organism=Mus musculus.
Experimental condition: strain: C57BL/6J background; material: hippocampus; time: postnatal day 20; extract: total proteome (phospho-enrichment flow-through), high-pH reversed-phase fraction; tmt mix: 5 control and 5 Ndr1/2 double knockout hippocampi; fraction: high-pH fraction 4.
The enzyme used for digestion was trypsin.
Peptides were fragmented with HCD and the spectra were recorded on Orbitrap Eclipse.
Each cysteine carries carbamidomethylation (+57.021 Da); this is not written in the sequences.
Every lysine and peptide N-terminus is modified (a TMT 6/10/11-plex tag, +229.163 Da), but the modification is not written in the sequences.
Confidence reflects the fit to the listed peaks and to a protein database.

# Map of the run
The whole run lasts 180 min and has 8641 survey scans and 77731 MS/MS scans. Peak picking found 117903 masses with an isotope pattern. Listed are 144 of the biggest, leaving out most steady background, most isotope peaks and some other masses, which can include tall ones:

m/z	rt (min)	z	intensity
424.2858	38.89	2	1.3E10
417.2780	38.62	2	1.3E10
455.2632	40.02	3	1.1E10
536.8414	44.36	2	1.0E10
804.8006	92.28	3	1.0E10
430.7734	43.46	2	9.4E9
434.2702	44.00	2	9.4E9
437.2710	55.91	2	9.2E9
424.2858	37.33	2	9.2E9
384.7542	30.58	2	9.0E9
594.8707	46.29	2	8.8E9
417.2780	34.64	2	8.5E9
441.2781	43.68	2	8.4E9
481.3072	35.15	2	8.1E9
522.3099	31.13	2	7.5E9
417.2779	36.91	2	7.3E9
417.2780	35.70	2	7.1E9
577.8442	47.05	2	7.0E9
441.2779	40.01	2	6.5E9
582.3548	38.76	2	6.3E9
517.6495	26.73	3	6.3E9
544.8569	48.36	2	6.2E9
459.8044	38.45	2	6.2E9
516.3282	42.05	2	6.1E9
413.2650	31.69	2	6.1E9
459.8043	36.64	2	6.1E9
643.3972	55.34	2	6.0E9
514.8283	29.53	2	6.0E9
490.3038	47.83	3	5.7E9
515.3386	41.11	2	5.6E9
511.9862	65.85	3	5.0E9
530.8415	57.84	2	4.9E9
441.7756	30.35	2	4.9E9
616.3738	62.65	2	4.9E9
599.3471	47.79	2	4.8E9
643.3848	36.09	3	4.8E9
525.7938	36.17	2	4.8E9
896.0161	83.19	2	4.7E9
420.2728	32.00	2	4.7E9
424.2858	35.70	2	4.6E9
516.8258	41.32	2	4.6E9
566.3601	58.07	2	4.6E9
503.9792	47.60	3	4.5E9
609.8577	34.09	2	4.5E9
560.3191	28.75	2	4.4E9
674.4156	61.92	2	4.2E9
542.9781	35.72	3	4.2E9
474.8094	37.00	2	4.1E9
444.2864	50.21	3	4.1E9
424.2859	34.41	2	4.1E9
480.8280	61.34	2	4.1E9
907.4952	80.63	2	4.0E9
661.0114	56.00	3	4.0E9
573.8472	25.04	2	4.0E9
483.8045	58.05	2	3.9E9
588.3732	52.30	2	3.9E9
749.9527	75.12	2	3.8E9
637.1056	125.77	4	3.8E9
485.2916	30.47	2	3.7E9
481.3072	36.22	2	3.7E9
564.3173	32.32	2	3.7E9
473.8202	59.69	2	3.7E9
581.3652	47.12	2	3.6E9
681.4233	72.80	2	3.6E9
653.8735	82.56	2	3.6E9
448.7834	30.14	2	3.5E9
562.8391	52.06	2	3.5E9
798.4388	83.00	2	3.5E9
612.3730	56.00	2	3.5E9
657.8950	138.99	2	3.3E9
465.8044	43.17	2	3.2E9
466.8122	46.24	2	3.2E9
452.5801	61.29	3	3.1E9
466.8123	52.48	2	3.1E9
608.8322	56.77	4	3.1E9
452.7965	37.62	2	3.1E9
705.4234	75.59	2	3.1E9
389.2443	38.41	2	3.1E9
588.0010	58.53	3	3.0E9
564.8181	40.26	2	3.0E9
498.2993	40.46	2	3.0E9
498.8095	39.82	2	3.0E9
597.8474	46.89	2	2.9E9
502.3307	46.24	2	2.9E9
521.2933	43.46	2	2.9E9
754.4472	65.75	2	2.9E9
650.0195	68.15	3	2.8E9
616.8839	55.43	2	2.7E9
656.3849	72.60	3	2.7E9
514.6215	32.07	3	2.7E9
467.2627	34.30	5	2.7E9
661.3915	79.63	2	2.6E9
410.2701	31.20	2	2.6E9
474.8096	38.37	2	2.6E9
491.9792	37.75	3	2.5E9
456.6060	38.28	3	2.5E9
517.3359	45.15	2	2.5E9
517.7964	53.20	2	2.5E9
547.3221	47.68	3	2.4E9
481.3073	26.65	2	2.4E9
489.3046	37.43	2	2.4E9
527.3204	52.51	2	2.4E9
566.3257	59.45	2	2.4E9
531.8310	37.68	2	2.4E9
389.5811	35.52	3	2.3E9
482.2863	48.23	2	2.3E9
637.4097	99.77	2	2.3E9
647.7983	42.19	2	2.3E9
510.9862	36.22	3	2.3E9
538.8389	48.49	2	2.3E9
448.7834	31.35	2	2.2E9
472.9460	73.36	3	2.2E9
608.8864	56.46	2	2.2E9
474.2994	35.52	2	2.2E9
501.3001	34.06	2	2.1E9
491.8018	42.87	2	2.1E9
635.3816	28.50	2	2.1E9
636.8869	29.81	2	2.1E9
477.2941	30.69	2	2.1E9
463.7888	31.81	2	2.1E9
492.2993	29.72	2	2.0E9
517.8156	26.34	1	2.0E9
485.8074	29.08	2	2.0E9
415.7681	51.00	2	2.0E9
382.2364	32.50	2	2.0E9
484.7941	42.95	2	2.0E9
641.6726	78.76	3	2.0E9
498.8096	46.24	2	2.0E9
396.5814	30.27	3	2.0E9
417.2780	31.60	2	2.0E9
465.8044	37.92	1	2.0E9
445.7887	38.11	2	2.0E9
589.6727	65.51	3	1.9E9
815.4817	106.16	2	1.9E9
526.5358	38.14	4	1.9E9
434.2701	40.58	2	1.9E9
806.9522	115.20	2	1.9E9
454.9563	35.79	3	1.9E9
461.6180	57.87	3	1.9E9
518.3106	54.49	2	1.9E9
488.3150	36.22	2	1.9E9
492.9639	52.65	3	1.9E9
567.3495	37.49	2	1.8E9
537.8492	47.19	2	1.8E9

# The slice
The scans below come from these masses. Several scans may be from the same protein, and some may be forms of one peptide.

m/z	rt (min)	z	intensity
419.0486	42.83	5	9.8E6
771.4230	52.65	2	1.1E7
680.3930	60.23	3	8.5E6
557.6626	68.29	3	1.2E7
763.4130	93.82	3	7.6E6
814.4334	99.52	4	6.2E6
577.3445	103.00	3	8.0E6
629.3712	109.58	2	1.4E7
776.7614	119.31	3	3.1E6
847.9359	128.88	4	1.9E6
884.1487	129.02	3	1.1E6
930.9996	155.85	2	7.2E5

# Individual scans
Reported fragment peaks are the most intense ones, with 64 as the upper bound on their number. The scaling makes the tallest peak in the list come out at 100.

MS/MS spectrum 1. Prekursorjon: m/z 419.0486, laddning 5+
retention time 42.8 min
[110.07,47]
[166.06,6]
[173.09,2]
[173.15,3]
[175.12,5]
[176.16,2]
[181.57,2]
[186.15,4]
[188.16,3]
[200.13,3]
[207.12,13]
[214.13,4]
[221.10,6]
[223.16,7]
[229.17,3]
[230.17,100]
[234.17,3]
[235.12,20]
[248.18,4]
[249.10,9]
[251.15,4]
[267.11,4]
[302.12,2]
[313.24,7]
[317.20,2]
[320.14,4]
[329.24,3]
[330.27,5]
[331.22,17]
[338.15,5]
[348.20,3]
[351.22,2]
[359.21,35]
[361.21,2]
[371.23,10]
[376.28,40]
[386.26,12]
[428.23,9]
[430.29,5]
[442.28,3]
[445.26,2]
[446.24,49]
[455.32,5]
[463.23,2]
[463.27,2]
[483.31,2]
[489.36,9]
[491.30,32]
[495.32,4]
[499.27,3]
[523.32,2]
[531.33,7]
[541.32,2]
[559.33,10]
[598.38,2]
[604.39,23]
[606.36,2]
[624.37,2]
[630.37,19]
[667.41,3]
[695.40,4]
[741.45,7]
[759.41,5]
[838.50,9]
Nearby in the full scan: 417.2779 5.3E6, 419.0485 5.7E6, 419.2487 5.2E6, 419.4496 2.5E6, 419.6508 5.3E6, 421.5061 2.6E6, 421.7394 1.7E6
Sequences that fit: {"ESIAEHKPHIDK": "firm, 99%"}
Source protein: Microtubule-actin cross-linking factor 1, isoforms 1/2/3/4 (Macf1, Q9QXZ0)
Interpreted peaks: 110.07 imm(H), 207.12 int. PH-CO, 223.16 int. HI-CO, 230.17 whole tag, 235.12 int. PH, 249.10 int. EH-H2O, 251.15 int. HI, 267.11 int. EH, 320.14 int. AEH-H2O, 331.22 a1, 338.15 int. AEH, 348.20 int. PHI, 359.21 b1, 371.23 y4 2+, 376.28 y1, 428.23 b2-H2O, 446.24 b2, 455.32 int. KP, 463.23 int. PHID, 491.30 y2, 495.32 int. HK, 531.33 a3, 541.32 b3-H2O, 559.33 b3, 598.38 y6 2+, 604.39 y3, 606.36 int. EHK-H2O, 624.37 int. EHK, 630.37 b4, 695.40 int. AEHK, 741.45 y4, 759.41 b5, 838.50 y5

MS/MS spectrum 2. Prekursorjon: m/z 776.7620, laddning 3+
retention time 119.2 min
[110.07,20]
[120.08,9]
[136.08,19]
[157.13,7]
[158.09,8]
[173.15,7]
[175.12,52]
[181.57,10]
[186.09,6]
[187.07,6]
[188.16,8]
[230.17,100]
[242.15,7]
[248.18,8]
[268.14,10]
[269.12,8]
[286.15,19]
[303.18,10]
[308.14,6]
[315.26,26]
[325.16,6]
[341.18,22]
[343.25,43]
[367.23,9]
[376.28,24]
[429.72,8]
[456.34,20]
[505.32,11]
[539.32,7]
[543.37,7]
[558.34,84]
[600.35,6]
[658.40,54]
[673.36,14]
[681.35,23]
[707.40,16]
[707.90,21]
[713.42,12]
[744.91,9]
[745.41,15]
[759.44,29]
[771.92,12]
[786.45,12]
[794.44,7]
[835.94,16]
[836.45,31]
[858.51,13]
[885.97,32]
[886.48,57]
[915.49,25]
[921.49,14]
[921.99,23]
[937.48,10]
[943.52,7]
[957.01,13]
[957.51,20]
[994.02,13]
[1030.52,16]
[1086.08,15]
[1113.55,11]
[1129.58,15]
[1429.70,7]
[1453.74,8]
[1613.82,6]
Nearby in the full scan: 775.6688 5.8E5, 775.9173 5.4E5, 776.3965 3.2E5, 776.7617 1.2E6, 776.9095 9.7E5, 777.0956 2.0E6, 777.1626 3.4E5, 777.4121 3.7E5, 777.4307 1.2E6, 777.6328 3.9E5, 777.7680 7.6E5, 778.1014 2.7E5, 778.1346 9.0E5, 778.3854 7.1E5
Sequences that fit: {"LISDTVGQRVDEIDAAIQR": "firm, 99%"}
Source protein: Microtubule-actin cross-linking factor 1, isoforms 1/2/3/4 (Macf1, Q9QXZ0)
Interpreted peaks: 158.09 y1-NH3, 175.12 y1, 186.09 int. GQ, 187.07 int. DA, 230.17 whole tag, 242.15 int. IQ, 286.15 y2-NH3, 303.18 y2, 315.26 a1, 343.25 b1, 456.34 b2, 543.37 b3, 558.34 y5, 600.35 b9 2+, 658.40 b4, 673.36 y6, 707.40 b11 2+, 707.90 b11 2+ isotope, 759.44 b5, 771.92 b12 2+, 786.45 y7, 835.94 y15 2+, 836.45 y15 2+ isotope, 858.51 b6, 885.97 b14 2+, 886.48 b14 2+ isotope, 915.49 y8, 921.49 b15 2+, 921.99 b15 2+ isotope, 957.01 b16 2+, 957.51 b16 2+ isotope, 1030.52 y9, 1129.58 y10, 1453.74 y13-NH3

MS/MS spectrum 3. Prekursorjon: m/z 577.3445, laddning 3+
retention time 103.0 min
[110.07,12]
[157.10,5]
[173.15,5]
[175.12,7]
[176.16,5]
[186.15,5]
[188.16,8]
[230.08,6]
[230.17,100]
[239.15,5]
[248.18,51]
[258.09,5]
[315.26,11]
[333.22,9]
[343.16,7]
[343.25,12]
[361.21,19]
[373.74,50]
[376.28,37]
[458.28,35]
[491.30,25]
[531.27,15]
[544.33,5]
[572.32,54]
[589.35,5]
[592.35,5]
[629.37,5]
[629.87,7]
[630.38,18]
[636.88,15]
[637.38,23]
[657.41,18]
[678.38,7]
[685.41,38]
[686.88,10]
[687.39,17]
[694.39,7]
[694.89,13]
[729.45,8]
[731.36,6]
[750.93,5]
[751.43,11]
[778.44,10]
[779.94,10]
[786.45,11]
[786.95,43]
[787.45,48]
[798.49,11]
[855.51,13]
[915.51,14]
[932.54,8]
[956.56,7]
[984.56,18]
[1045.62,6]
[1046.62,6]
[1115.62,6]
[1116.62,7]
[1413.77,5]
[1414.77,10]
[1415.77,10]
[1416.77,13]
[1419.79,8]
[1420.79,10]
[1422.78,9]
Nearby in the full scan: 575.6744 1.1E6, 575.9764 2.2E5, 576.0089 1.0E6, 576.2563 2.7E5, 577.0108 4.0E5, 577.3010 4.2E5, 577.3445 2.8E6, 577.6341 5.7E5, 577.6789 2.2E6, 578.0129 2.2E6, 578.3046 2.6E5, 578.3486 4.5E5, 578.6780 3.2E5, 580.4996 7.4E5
Sequences that fit: {"LDNLLGEVRDK": "firm, 99%"}
Source protein: Microtubule-actin cross-linking factor 1, isoforms 1/2/3/4 (Macf1, Q9QXZ0)
Interpreted peaks: 230.17 whole tag, 315.26 a1, 343.16 int. DNL, 343.25 b1, 373.74 y4 2+, 376.28 y1, 458.28 b2, 491.30 y2, 544.33 a3, 572.32 b3, 630.38 y3-NH3, 636.88 y9 2+, 637.38 y9 2+ isotope, 657.41 a4, 685.41 b4, 694.39 y10 2+, 729.45 y4-NH3, 798.49 b5, 855.51 b6, 915.51 y6-NH3, 932.54 y6, 956.56 a7, 984.56 b7, 1045.62 y7, 1046.62 y7 isotope

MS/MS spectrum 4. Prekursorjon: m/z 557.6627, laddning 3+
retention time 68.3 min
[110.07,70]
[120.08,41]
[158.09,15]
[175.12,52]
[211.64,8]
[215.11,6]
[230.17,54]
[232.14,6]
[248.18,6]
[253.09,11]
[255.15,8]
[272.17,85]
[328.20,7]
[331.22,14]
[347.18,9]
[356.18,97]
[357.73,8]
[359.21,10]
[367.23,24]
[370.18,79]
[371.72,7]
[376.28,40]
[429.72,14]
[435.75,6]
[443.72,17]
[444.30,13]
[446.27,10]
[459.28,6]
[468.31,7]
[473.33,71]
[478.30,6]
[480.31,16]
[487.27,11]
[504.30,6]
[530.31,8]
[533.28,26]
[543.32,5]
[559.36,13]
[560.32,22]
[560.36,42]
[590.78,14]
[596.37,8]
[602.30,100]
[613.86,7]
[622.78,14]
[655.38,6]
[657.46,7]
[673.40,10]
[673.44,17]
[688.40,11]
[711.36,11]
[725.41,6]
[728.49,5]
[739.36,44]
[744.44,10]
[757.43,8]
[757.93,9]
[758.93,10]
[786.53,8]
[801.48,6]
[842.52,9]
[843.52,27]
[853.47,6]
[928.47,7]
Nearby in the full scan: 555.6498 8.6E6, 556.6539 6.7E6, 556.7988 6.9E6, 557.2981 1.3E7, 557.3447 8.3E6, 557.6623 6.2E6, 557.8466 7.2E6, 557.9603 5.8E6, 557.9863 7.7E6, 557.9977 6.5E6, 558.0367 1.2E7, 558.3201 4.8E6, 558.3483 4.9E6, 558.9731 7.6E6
Sequences that fit: {"VRQEQLELTLGR": "good, 90%"}
Source protein: Microtubule-actin cross-linking factor 1, isoforms 1/2/3/4 (Macf1, Q9QXZ0)
Interpreted peaks: 158.09 y1-NH3, 175.12 y1, 215.11 y2-NH3, 230.17 whole tag, 232.14 y2, 328.20 y3-NH3, 371.72 b4 2+, 435.75 b5 2+, 446.27 y4, 468.31 b2-NH3, 559.36 y5, 596.37 b3-NH3, 688.40 y6, 725.41 b4-NH3, 801.48 y7, 853.47 b5-NH3
Further peaks fit a co-eluting peptide: EQDHFLISPK (3+), giving 376.28 y1, 473.33 y2, 487.27 b2, 560.36 y3, 602.30 b3, 673.44 y4, 739.36 b4, 786.53 y5

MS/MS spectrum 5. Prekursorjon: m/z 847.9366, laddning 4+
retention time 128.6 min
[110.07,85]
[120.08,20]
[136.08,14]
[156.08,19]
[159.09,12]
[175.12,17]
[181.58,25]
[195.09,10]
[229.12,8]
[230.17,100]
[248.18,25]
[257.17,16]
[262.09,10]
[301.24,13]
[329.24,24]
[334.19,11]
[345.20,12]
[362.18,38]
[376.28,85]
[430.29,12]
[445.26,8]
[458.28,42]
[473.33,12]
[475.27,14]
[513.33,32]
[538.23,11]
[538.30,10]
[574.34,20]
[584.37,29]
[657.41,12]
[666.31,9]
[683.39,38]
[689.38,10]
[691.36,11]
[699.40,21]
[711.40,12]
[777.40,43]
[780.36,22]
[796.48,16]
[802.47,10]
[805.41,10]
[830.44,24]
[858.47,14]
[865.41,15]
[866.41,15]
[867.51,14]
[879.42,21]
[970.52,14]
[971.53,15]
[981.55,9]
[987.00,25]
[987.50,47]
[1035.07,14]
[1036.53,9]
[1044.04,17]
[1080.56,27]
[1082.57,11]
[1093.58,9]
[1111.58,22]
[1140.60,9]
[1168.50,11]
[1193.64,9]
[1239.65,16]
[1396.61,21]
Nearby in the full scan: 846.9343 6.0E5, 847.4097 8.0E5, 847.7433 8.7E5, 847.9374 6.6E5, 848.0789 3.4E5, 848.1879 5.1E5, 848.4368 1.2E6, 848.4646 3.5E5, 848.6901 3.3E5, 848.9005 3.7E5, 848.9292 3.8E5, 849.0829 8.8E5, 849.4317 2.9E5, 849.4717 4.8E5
Sequences that fit: {"VEPQLAEDQPVHGDLDLVM[+15.9949]NLMDAHK": "good, 95%"}
Source protein: Microtubule-actin cross-linking factor 1, isoforms 1/2/3/4 (Macf1, Q9QXZ0)
Interpreted peaks: 110.07 imm(H), 230.17 whole tag, 257.17 y2 2+, 301.24 a1, 329.24 b1, 334.19 int. PVH, 376.28 y1, 430.29 a2, 458.28 b2, 513.33 y2, 584.37 y3, 683.39 b4, 699.40 y4, 796.48 b5, 830.44 y5, 867.51 b6, 987.00 b16 2+, 987.50 b16 2+ isotope, 1093.58 b8-H2O, 1111.58 b8, 1140.60 y8-CH4SO, 1239.65 b9

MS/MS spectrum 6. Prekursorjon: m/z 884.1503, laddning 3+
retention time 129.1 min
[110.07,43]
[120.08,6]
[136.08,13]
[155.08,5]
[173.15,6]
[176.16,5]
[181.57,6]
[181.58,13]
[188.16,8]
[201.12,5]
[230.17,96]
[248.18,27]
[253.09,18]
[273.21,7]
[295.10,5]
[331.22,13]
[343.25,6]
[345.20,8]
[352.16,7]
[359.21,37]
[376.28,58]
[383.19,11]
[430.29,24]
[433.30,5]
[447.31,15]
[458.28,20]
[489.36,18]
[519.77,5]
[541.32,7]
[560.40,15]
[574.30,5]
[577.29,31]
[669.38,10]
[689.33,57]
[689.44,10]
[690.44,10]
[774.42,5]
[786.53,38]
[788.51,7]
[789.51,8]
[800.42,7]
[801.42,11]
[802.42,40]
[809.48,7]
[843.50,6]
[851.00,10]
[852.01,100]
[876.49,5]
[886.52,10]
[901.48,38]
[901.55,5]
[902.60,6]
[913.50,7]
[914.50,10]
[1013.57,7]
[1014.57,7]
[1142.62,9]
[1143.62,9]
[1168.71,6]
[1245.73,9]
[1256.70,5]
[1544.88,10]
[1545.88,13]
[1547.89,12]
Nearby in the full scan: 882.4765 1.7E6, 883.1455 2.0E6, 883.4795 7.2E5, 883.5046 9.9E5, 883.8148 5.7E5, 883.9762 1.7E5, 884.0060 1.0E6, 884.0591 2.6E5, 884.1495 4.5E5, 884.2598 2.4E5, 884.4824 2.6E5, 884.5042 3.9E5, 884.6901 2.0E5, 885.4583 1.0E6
Sequences that fit: {"DTQDIVHDLESPGIDPSIIK": "firm, 99%"}
Source protein: Microtubule-actin cross-linking factor 1, isoforms 1/2/3/4 (Macf1, Q9QXZ0)
Interpreted peaks: 110.07 imm(H), 230.17 whole tag, 345.20 b1, 352.16 int. VHD, 376.28 y1, 383.19 int. PGID, 489.36 y2, 519.77 b7 2+, 574.30 b3, 577.29 b8 2+, 689.33 b4, 774.42 a5, 786.53 y5, 802.42 b5, 901.48 b6, 901.55 y6, 1168.71 y9

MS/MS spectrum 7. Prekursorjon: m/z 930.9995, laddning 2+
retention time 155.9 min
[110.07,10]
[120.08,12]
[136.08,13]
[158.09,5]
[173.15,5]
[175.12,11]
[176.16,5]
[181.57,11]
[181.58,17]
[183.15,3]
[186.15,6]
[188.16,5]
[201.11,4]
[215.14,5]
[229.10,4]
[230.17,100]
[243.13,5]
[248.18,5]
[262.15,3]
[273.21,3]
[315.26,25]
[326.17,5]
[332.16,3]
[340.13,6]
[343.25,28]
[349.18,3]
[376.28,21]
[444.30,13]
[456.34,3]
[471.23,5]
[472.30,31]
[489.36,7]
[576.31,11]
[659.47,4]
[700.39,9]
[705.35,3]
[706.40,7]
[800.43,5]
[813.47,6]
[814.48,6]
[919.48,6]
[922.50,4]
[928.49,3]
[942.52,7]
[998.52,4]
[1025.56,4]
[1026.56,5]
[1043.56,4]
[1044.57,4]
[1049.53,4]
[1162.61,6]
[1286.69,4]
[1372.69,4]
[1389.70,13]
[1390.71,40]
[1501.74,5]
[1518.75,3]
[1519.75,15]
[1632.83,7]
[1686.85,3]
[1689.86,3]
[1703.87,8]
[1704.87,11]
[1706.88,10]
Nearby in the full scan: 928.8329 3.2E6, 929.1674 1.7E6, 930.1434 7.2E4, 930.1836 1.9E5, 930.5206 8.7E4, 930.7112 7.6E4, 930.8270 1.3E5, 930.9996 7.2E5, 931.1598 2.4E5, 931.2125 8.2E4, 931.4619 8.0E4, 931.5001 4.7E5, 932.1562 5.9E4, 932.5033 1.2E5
Sequences that fit: {"IEPMLETLENLSSR": "firm, 99%"}
Source protein: Microtubule-actin cross-linking factor 1, isoforms 1/2/3/4 (Macf1, Q9QXZ0)
Interpreted peaks: 158.09 y1-NH3, 175.12 y1, 230.17 whole tag, 262.15 y2, 315.26 a1, 332.16 y3-NH3, 343.25 b1, 349.18 y3, 444.30 a2, 471.23 int. EPML, 472.30 b2, 576.31 y5, 700.39 b4, 705.35 y6, 813.47 b5, 814.48 b5 isotope, 919.48 y8, 942.52 b6, 1025.56 b7-H2O, 1026.56 b7-H2O isotope, 1043.56 b7, 1044.57 b7 isotope, 1389.70 y12, 1518.75 y13

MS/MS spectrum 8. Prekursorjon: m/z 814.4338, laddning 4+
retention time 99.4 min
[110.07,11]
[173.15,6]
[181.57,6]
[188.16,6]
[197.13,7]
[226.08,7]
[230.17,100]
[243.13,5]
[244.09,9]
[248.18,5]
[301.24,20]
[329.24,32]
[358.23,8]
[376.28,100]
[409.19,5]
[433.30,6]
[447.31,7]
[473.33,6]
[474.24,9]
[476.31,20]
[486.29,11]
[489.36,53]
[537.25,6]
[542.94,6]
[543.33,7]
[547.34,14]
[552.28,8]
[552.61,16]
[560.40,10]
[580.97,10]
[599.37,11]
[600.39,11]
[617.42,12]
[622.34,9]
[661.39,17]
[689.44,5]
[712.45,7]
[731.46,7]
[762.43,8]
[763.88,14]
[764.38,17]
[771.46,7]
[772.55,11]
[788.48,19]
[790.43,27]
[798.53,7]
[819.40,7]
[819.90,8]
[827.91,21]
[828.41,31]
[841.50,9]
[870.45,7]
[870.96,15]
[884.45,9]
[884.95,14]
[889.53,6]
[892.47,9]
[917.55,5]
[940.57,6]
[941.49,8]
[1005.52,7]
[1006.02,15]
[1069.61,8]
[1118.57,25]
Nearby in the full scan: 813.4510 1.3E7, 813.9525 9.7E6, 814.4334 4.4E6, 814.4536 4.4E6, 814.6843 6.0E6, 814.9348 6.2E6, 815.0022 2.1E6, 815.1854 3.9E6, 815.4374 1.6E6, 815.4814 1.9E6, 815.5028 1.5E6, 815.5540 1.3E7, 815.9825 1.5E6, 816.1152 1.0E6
Sequences that fit: {"VFANEVNDHRDQIIELDQTGNQLK": "firm, 99%"}
Source protein: Microtubule-actin cross-linking factor 1, isoforms 1/2/3/4 (Macf1, Q9QXZ0)
Interpreted peaks: 110.07 imm(H), 226.08 int. NE-H2O, 230.17 whole tag, 243.13 int. IE, 244.09 int. NE, 301.24 a1, 329.24 b1, 376.28 y1, 409.19 int. DHR, 476.31 b2, 489.36 y2, 537.25 int. HRDQ, 547.34 b3, 552.28 b12 3+, 552.61 b12 3+ isotope, 600.39 y3-NH3, 617.42 y3, 661.39 b4, 731.46 y4, 762.43 a5, 763.88 b11 2+, 764.38 b11 2+ isotope, 771.46 y5-NH3, 788.48 y5, 790.43 b5, 819.40 b12-NH3 2+, 819.90 b12-NH3 2+ isotope, 827.91 b12 2+, 828.41 b12 2+ isotope, 884.45 b13 2+, 884.95 b13 2+ isotope, 889.53 y6, 1005.52 b15 2+, 1006.02 b15 2+ isotope, 1118.57 b8

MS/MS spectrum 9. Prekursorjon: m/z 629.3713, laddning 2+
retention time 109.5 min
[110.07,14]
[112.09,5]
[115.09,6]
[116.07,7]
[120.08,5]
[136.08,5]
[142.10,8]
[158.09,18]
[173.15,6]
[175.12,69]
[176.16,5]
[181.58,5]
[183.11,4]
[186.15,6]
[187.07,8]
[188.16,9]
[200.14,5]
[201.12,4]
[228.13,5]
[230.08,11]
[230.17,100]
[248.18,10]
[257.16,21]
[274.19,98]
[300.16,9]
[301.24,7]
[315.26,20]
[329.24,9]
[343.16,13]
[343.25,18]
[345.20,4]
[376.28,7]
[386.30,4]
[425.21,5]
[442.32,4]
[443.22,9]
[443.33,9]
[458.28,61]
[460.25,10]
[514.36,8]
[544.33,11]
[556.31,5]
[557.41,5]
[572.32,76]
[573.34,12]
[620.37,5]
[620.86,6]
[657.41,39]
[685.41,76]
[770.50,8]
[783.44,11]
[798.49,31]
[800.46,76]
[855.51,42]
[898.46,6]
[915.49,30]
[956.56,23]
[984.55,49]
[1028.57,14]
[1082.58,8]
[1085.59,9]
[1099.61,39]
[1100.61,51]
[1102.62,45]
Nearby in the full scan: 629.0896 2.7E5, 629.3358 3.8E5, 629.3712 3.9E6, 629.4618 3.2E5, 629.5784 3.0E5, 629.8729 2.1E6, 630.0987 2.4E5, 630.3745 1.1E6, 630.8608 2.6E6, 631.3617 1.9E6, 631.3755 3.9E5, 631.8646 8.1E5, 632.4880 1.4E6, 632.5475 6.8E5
Compared with scan 3, the neutral mass is about 472.28 Da lighter. The peaks in common include that scan's b1, b2, b3, b4, b5, b6 and b7. Moved by the same mass: that scan's y6 to 460.25 (y4 here), y7 to 573.34 (y5 here).
Sequences that fit: {"LDNLLGEVR": "firm, 99%"}
Source protein: Microtubule-actin cross-linking factor 1, isoforms 1/2/3/4 (Macf1, Q9QXZ0)
Interpreted peaks: 112.09 imm(R-NH3), 158.09 y1-NH3, 175.12 y1, 187.07 int. GE, 200.14 int. NL-CO, 228.13 int. NL, 230.08 int. DN, 230.17 whole tag, 257.16 y2-NH3, 274.19 y2, 300.16 int. LGE, 315.26 a1, 343.16 int. DNL, 343.25 b1, 443.22 y4-NH3, 458.28 b2, 460.25 y4, 544.33 a3, 556.31 y5-NH3, 572.32 b3, 573.34 y5, 620.37 prec-H2O 2+, 620.86 prec-NH3 2+, 657.41 a4, 685.41 b4, 770.50 a5, 783.44 y7-NH3, 798.49 b5, 800.46 y7, 855.51 b6, 898.46 y8-NH3, 915.49 y8, 956.56 a7, 984.55 b7

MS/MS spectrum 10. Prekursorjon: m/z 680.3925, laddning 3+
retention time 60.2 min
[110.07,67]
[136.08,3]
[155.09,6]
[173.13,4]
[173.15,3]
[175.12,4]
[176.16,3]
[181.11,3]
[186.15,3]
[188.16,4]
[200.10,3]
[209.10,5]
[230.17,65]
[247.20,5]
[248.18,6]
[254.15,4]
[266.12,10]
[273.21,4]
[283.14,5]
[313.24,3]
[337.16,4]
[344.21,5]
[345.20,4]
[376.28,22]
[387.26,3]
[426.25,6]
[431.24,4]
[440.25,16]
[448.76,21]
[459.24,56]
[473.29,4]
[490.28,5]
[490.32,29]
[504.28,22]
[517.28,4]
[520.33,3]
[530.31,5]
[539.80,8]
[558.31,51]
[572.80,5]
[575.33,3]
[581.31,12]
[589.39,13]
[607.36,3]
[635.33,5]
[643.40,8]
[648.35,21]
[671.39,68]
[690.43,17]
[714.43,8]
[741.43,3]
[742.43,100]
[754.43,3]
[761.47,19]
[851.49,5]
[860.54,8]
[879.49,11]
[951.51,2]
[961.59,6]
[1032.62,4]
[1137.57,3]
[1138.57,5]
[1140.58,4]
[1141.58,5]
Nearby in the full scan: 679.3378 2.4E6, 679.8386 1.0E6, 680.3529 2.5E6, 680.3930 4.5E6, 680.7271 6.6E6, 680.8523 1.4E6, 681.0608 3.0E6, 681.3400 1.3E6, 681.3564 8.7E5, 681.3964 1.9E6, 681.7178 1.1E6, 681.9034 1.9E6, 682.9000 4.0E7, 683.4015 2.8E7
Sequences that fit: {"NDVLAHQATVATVNK": "firm, 99%"}
Source protein: Microtubule-actin cross-linking factor 1, isoforms 1/2/3/4 (Macf1, Q9QXZ0)
Interpreted peaks: 110.07 imm(H), 181.11 int. AH-CO, 200.10 int. QA, 209.10 int. AH, 230.17 whole tag, 266.12 int. HQ, 337.16 int. AHQ, 344.21 b1, 376.28 y1, 431.24 a2, 440.25 b6 2+, 459.24 b2, 473.29 y2-NH3, 490.32 y2, 504.28 b7 2+, 530.31 a3, 539.80 b8 2+, 558.31 b3, 581.31 b9-H2O 2+, 589.39 y3, 643.40 a4, 671.39 b4, 690.43 y4, 714.43 a5, 742.43 b5, 761.47 y5, 851.49 a6, 860.54 y6, 879.49 b6, 961.59 y7, 1032.62 y8

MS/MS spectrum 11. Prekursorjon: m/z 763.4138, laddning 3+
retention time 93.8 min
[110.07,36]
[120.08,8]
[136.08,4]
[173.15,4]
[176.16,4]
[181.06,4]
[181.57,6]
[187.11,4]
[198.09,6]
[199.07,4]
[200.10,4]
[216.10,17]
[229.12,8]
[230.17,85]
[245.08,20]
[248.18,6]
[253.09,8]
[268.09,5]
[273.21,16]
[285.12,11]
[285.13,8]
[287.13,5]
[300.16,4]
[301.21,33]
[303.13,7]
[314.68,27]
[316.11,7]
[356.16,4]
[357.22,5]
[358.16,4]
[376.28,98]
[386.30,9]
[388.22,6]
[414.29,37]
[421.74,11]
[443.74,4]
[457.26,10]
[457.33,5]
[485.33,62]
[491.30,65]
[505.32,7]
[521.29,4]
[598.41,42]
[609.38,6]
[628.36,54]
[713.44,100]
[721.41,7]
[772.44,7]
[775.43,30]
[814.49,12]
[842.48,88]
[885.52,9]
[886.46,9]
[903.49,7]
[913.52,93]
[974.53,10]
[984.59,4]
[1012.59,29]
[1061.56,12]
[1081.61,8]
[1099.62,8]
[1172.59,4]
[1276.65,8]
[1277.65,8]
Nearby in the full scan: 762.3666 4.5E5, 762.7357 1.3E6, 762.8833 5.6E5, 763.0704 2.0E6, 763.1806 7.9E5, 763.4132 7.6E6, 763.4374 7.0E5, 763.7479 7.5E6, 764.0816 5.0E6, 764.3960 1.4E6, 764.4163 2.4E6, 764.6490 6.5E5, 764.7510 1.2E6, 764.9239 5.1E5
Sequences that fit: {"ALALDEAVSQSAQFHDK": "firm, 99%"}
Source protein: Microtubule-actin cross-linking factor 1, isoforms 1/2/3/4 (Macf1, Q9QXZ0)
Interpreted peaks: 110.07 imm(H), 120.08 imm(F), 187.11 int. VS, 198.09 int. SQ-H2O, 200.10 int. AQ, 216.10 int. SQ, 229.12 int. LD, 230.17 whole tag, 245.08 int. DE, 253.09 int. HD, 273.21 a1, 285.12 int. SQS-H2O, 285.13 int. FH, 287.13 int. QSA, 300.16 int. ALD, 301.21 b1, 303.13 int. SQS, 314.68 y3 2+, 316.11 int. DEA, 358.16 int. LDE, 376.28 y1, 386.30 a2, 388.22 y4 2+, 414.29 b2, 443.74 y5-NH3 2+, 457.33 a3, 485.33 b3, 491.30 y2, 598.41 b4, 628.36 y3, 713.44 b5, 775.43 y4, 814.49 a6, 842.48 b6, 885.52 a7, 886.46 y5-NH3, 903.49 y5, 913.52 b7, 974.53 y6, 984.59 a8, 1012.59 b8, 1061.56 y7, 1081.61 b9-H2O, 1099.62 b9, 1172.59 y8-NH3, 1276.65 y9, 1277.65 y9 isotope

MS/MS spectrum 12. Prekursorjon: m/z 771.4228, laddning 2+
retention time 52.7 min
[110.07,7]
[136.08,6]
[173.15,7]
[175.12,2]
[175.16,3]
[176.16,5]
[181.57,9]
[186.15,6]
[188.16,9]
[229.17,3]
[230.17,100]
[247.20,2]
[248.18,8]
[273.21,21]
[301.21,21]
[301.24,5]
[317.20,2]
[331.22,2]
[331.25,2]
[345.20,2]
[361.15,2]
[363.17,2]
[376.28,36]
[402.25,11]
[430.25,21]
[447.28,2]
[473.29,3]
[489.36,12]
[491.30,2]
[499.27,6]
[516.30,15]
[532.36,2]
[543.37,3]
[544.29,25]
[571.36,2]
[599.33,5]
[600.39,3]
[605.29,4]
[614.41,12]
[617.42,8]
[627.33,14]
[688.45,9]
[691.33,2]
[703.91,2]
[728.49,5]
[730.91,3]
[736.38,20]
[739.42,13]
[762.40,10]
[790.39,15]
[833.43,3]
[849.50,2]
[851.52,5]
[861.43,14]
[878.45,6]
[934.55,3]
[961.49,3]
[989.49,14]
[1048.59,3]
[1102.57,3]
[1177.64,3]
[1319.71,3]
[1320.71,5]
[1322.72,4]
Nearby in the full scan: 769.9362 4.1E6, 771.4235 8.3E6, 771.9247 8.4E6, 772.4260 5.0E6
Sequences that fit: {"AENM[+15.9949]YAQIK": "firm, 99%"}
Source protein: Microtubule-actin cross-linking factor 1, isoforms 1/2/3/4 (Macf1, Q9QXZ0)
Interpreted peaks: 136.08 imm(Y), 230.17 whole tag, 273.21 a1, 301.21 b1, 363.17 int. YAQ, 376.28 y1, 402.25 a2, 430.25 b2, 489.36 y2, 516.30 a3, 544.29 b3, 600.39 y3-NH3, 617.42 y3, 627.33 b4-CH4SO, 688.45 y4, 691.33 b4, 739.42 prec-CH4SO 2+, 790.39 b5-CH4SO, 851.52 y5, 861.43 b6-CH4SO, 934.55 y6-CH4SO, 989.49 b7-CH4SO, 1048.59 y7-CH4SO, 1102.57 b8-CH4SO, 1177.64 y8-CH4SO

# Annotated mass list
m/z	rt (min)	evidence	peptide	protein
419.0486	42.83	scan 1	ESIAEHKPHIDK	Macf1
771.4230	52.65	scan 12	AENM[+15.9949]YAQIK	Macf1
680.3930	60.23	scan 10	NDVLAHQATVATVNK	Macf1
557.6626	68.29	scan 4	VRQEQLELTLGR	Macf1
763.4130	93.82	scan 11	ALALDEAVSQSAQFHDK	Macf1
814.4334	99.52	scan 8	VFANEVNDHRDQIIELDQTGNQLK	Macf1
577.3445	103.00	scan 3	LDNLLGEVRDK	Macf1
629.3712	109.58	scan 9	LDNLLGEVR	Macf1
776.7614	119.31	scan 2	LISDTVGQRVDEIDAAIQR	Macf1
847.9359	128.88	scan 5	VEPQLAEDQPVHGDLDLVM[+15.9949]NLMDAHK	Macf1
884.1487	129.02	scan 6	DTQDIVHDLESPGIDPSIIK	Macf1
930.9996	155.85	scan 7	IEPMLETLENLSSR	Macf1

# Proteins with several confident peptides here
- Scans 1, 2, 3, 4, 5, 6, 7, 8, 9, 10, 11 and 12: 12 peptides of Microtubule-actin cross-linking factor 1, isoforms 1/2/3/4 (Macf1, Q9QXZ0). These scans cover residues 5182-5193, 5613-5631, 5787-5798, 5824-5832, 5839-5869, 5978-5997, 6227-6241, 6443-6466, 6587-6597 and 6636-6661 of its 7354 residues.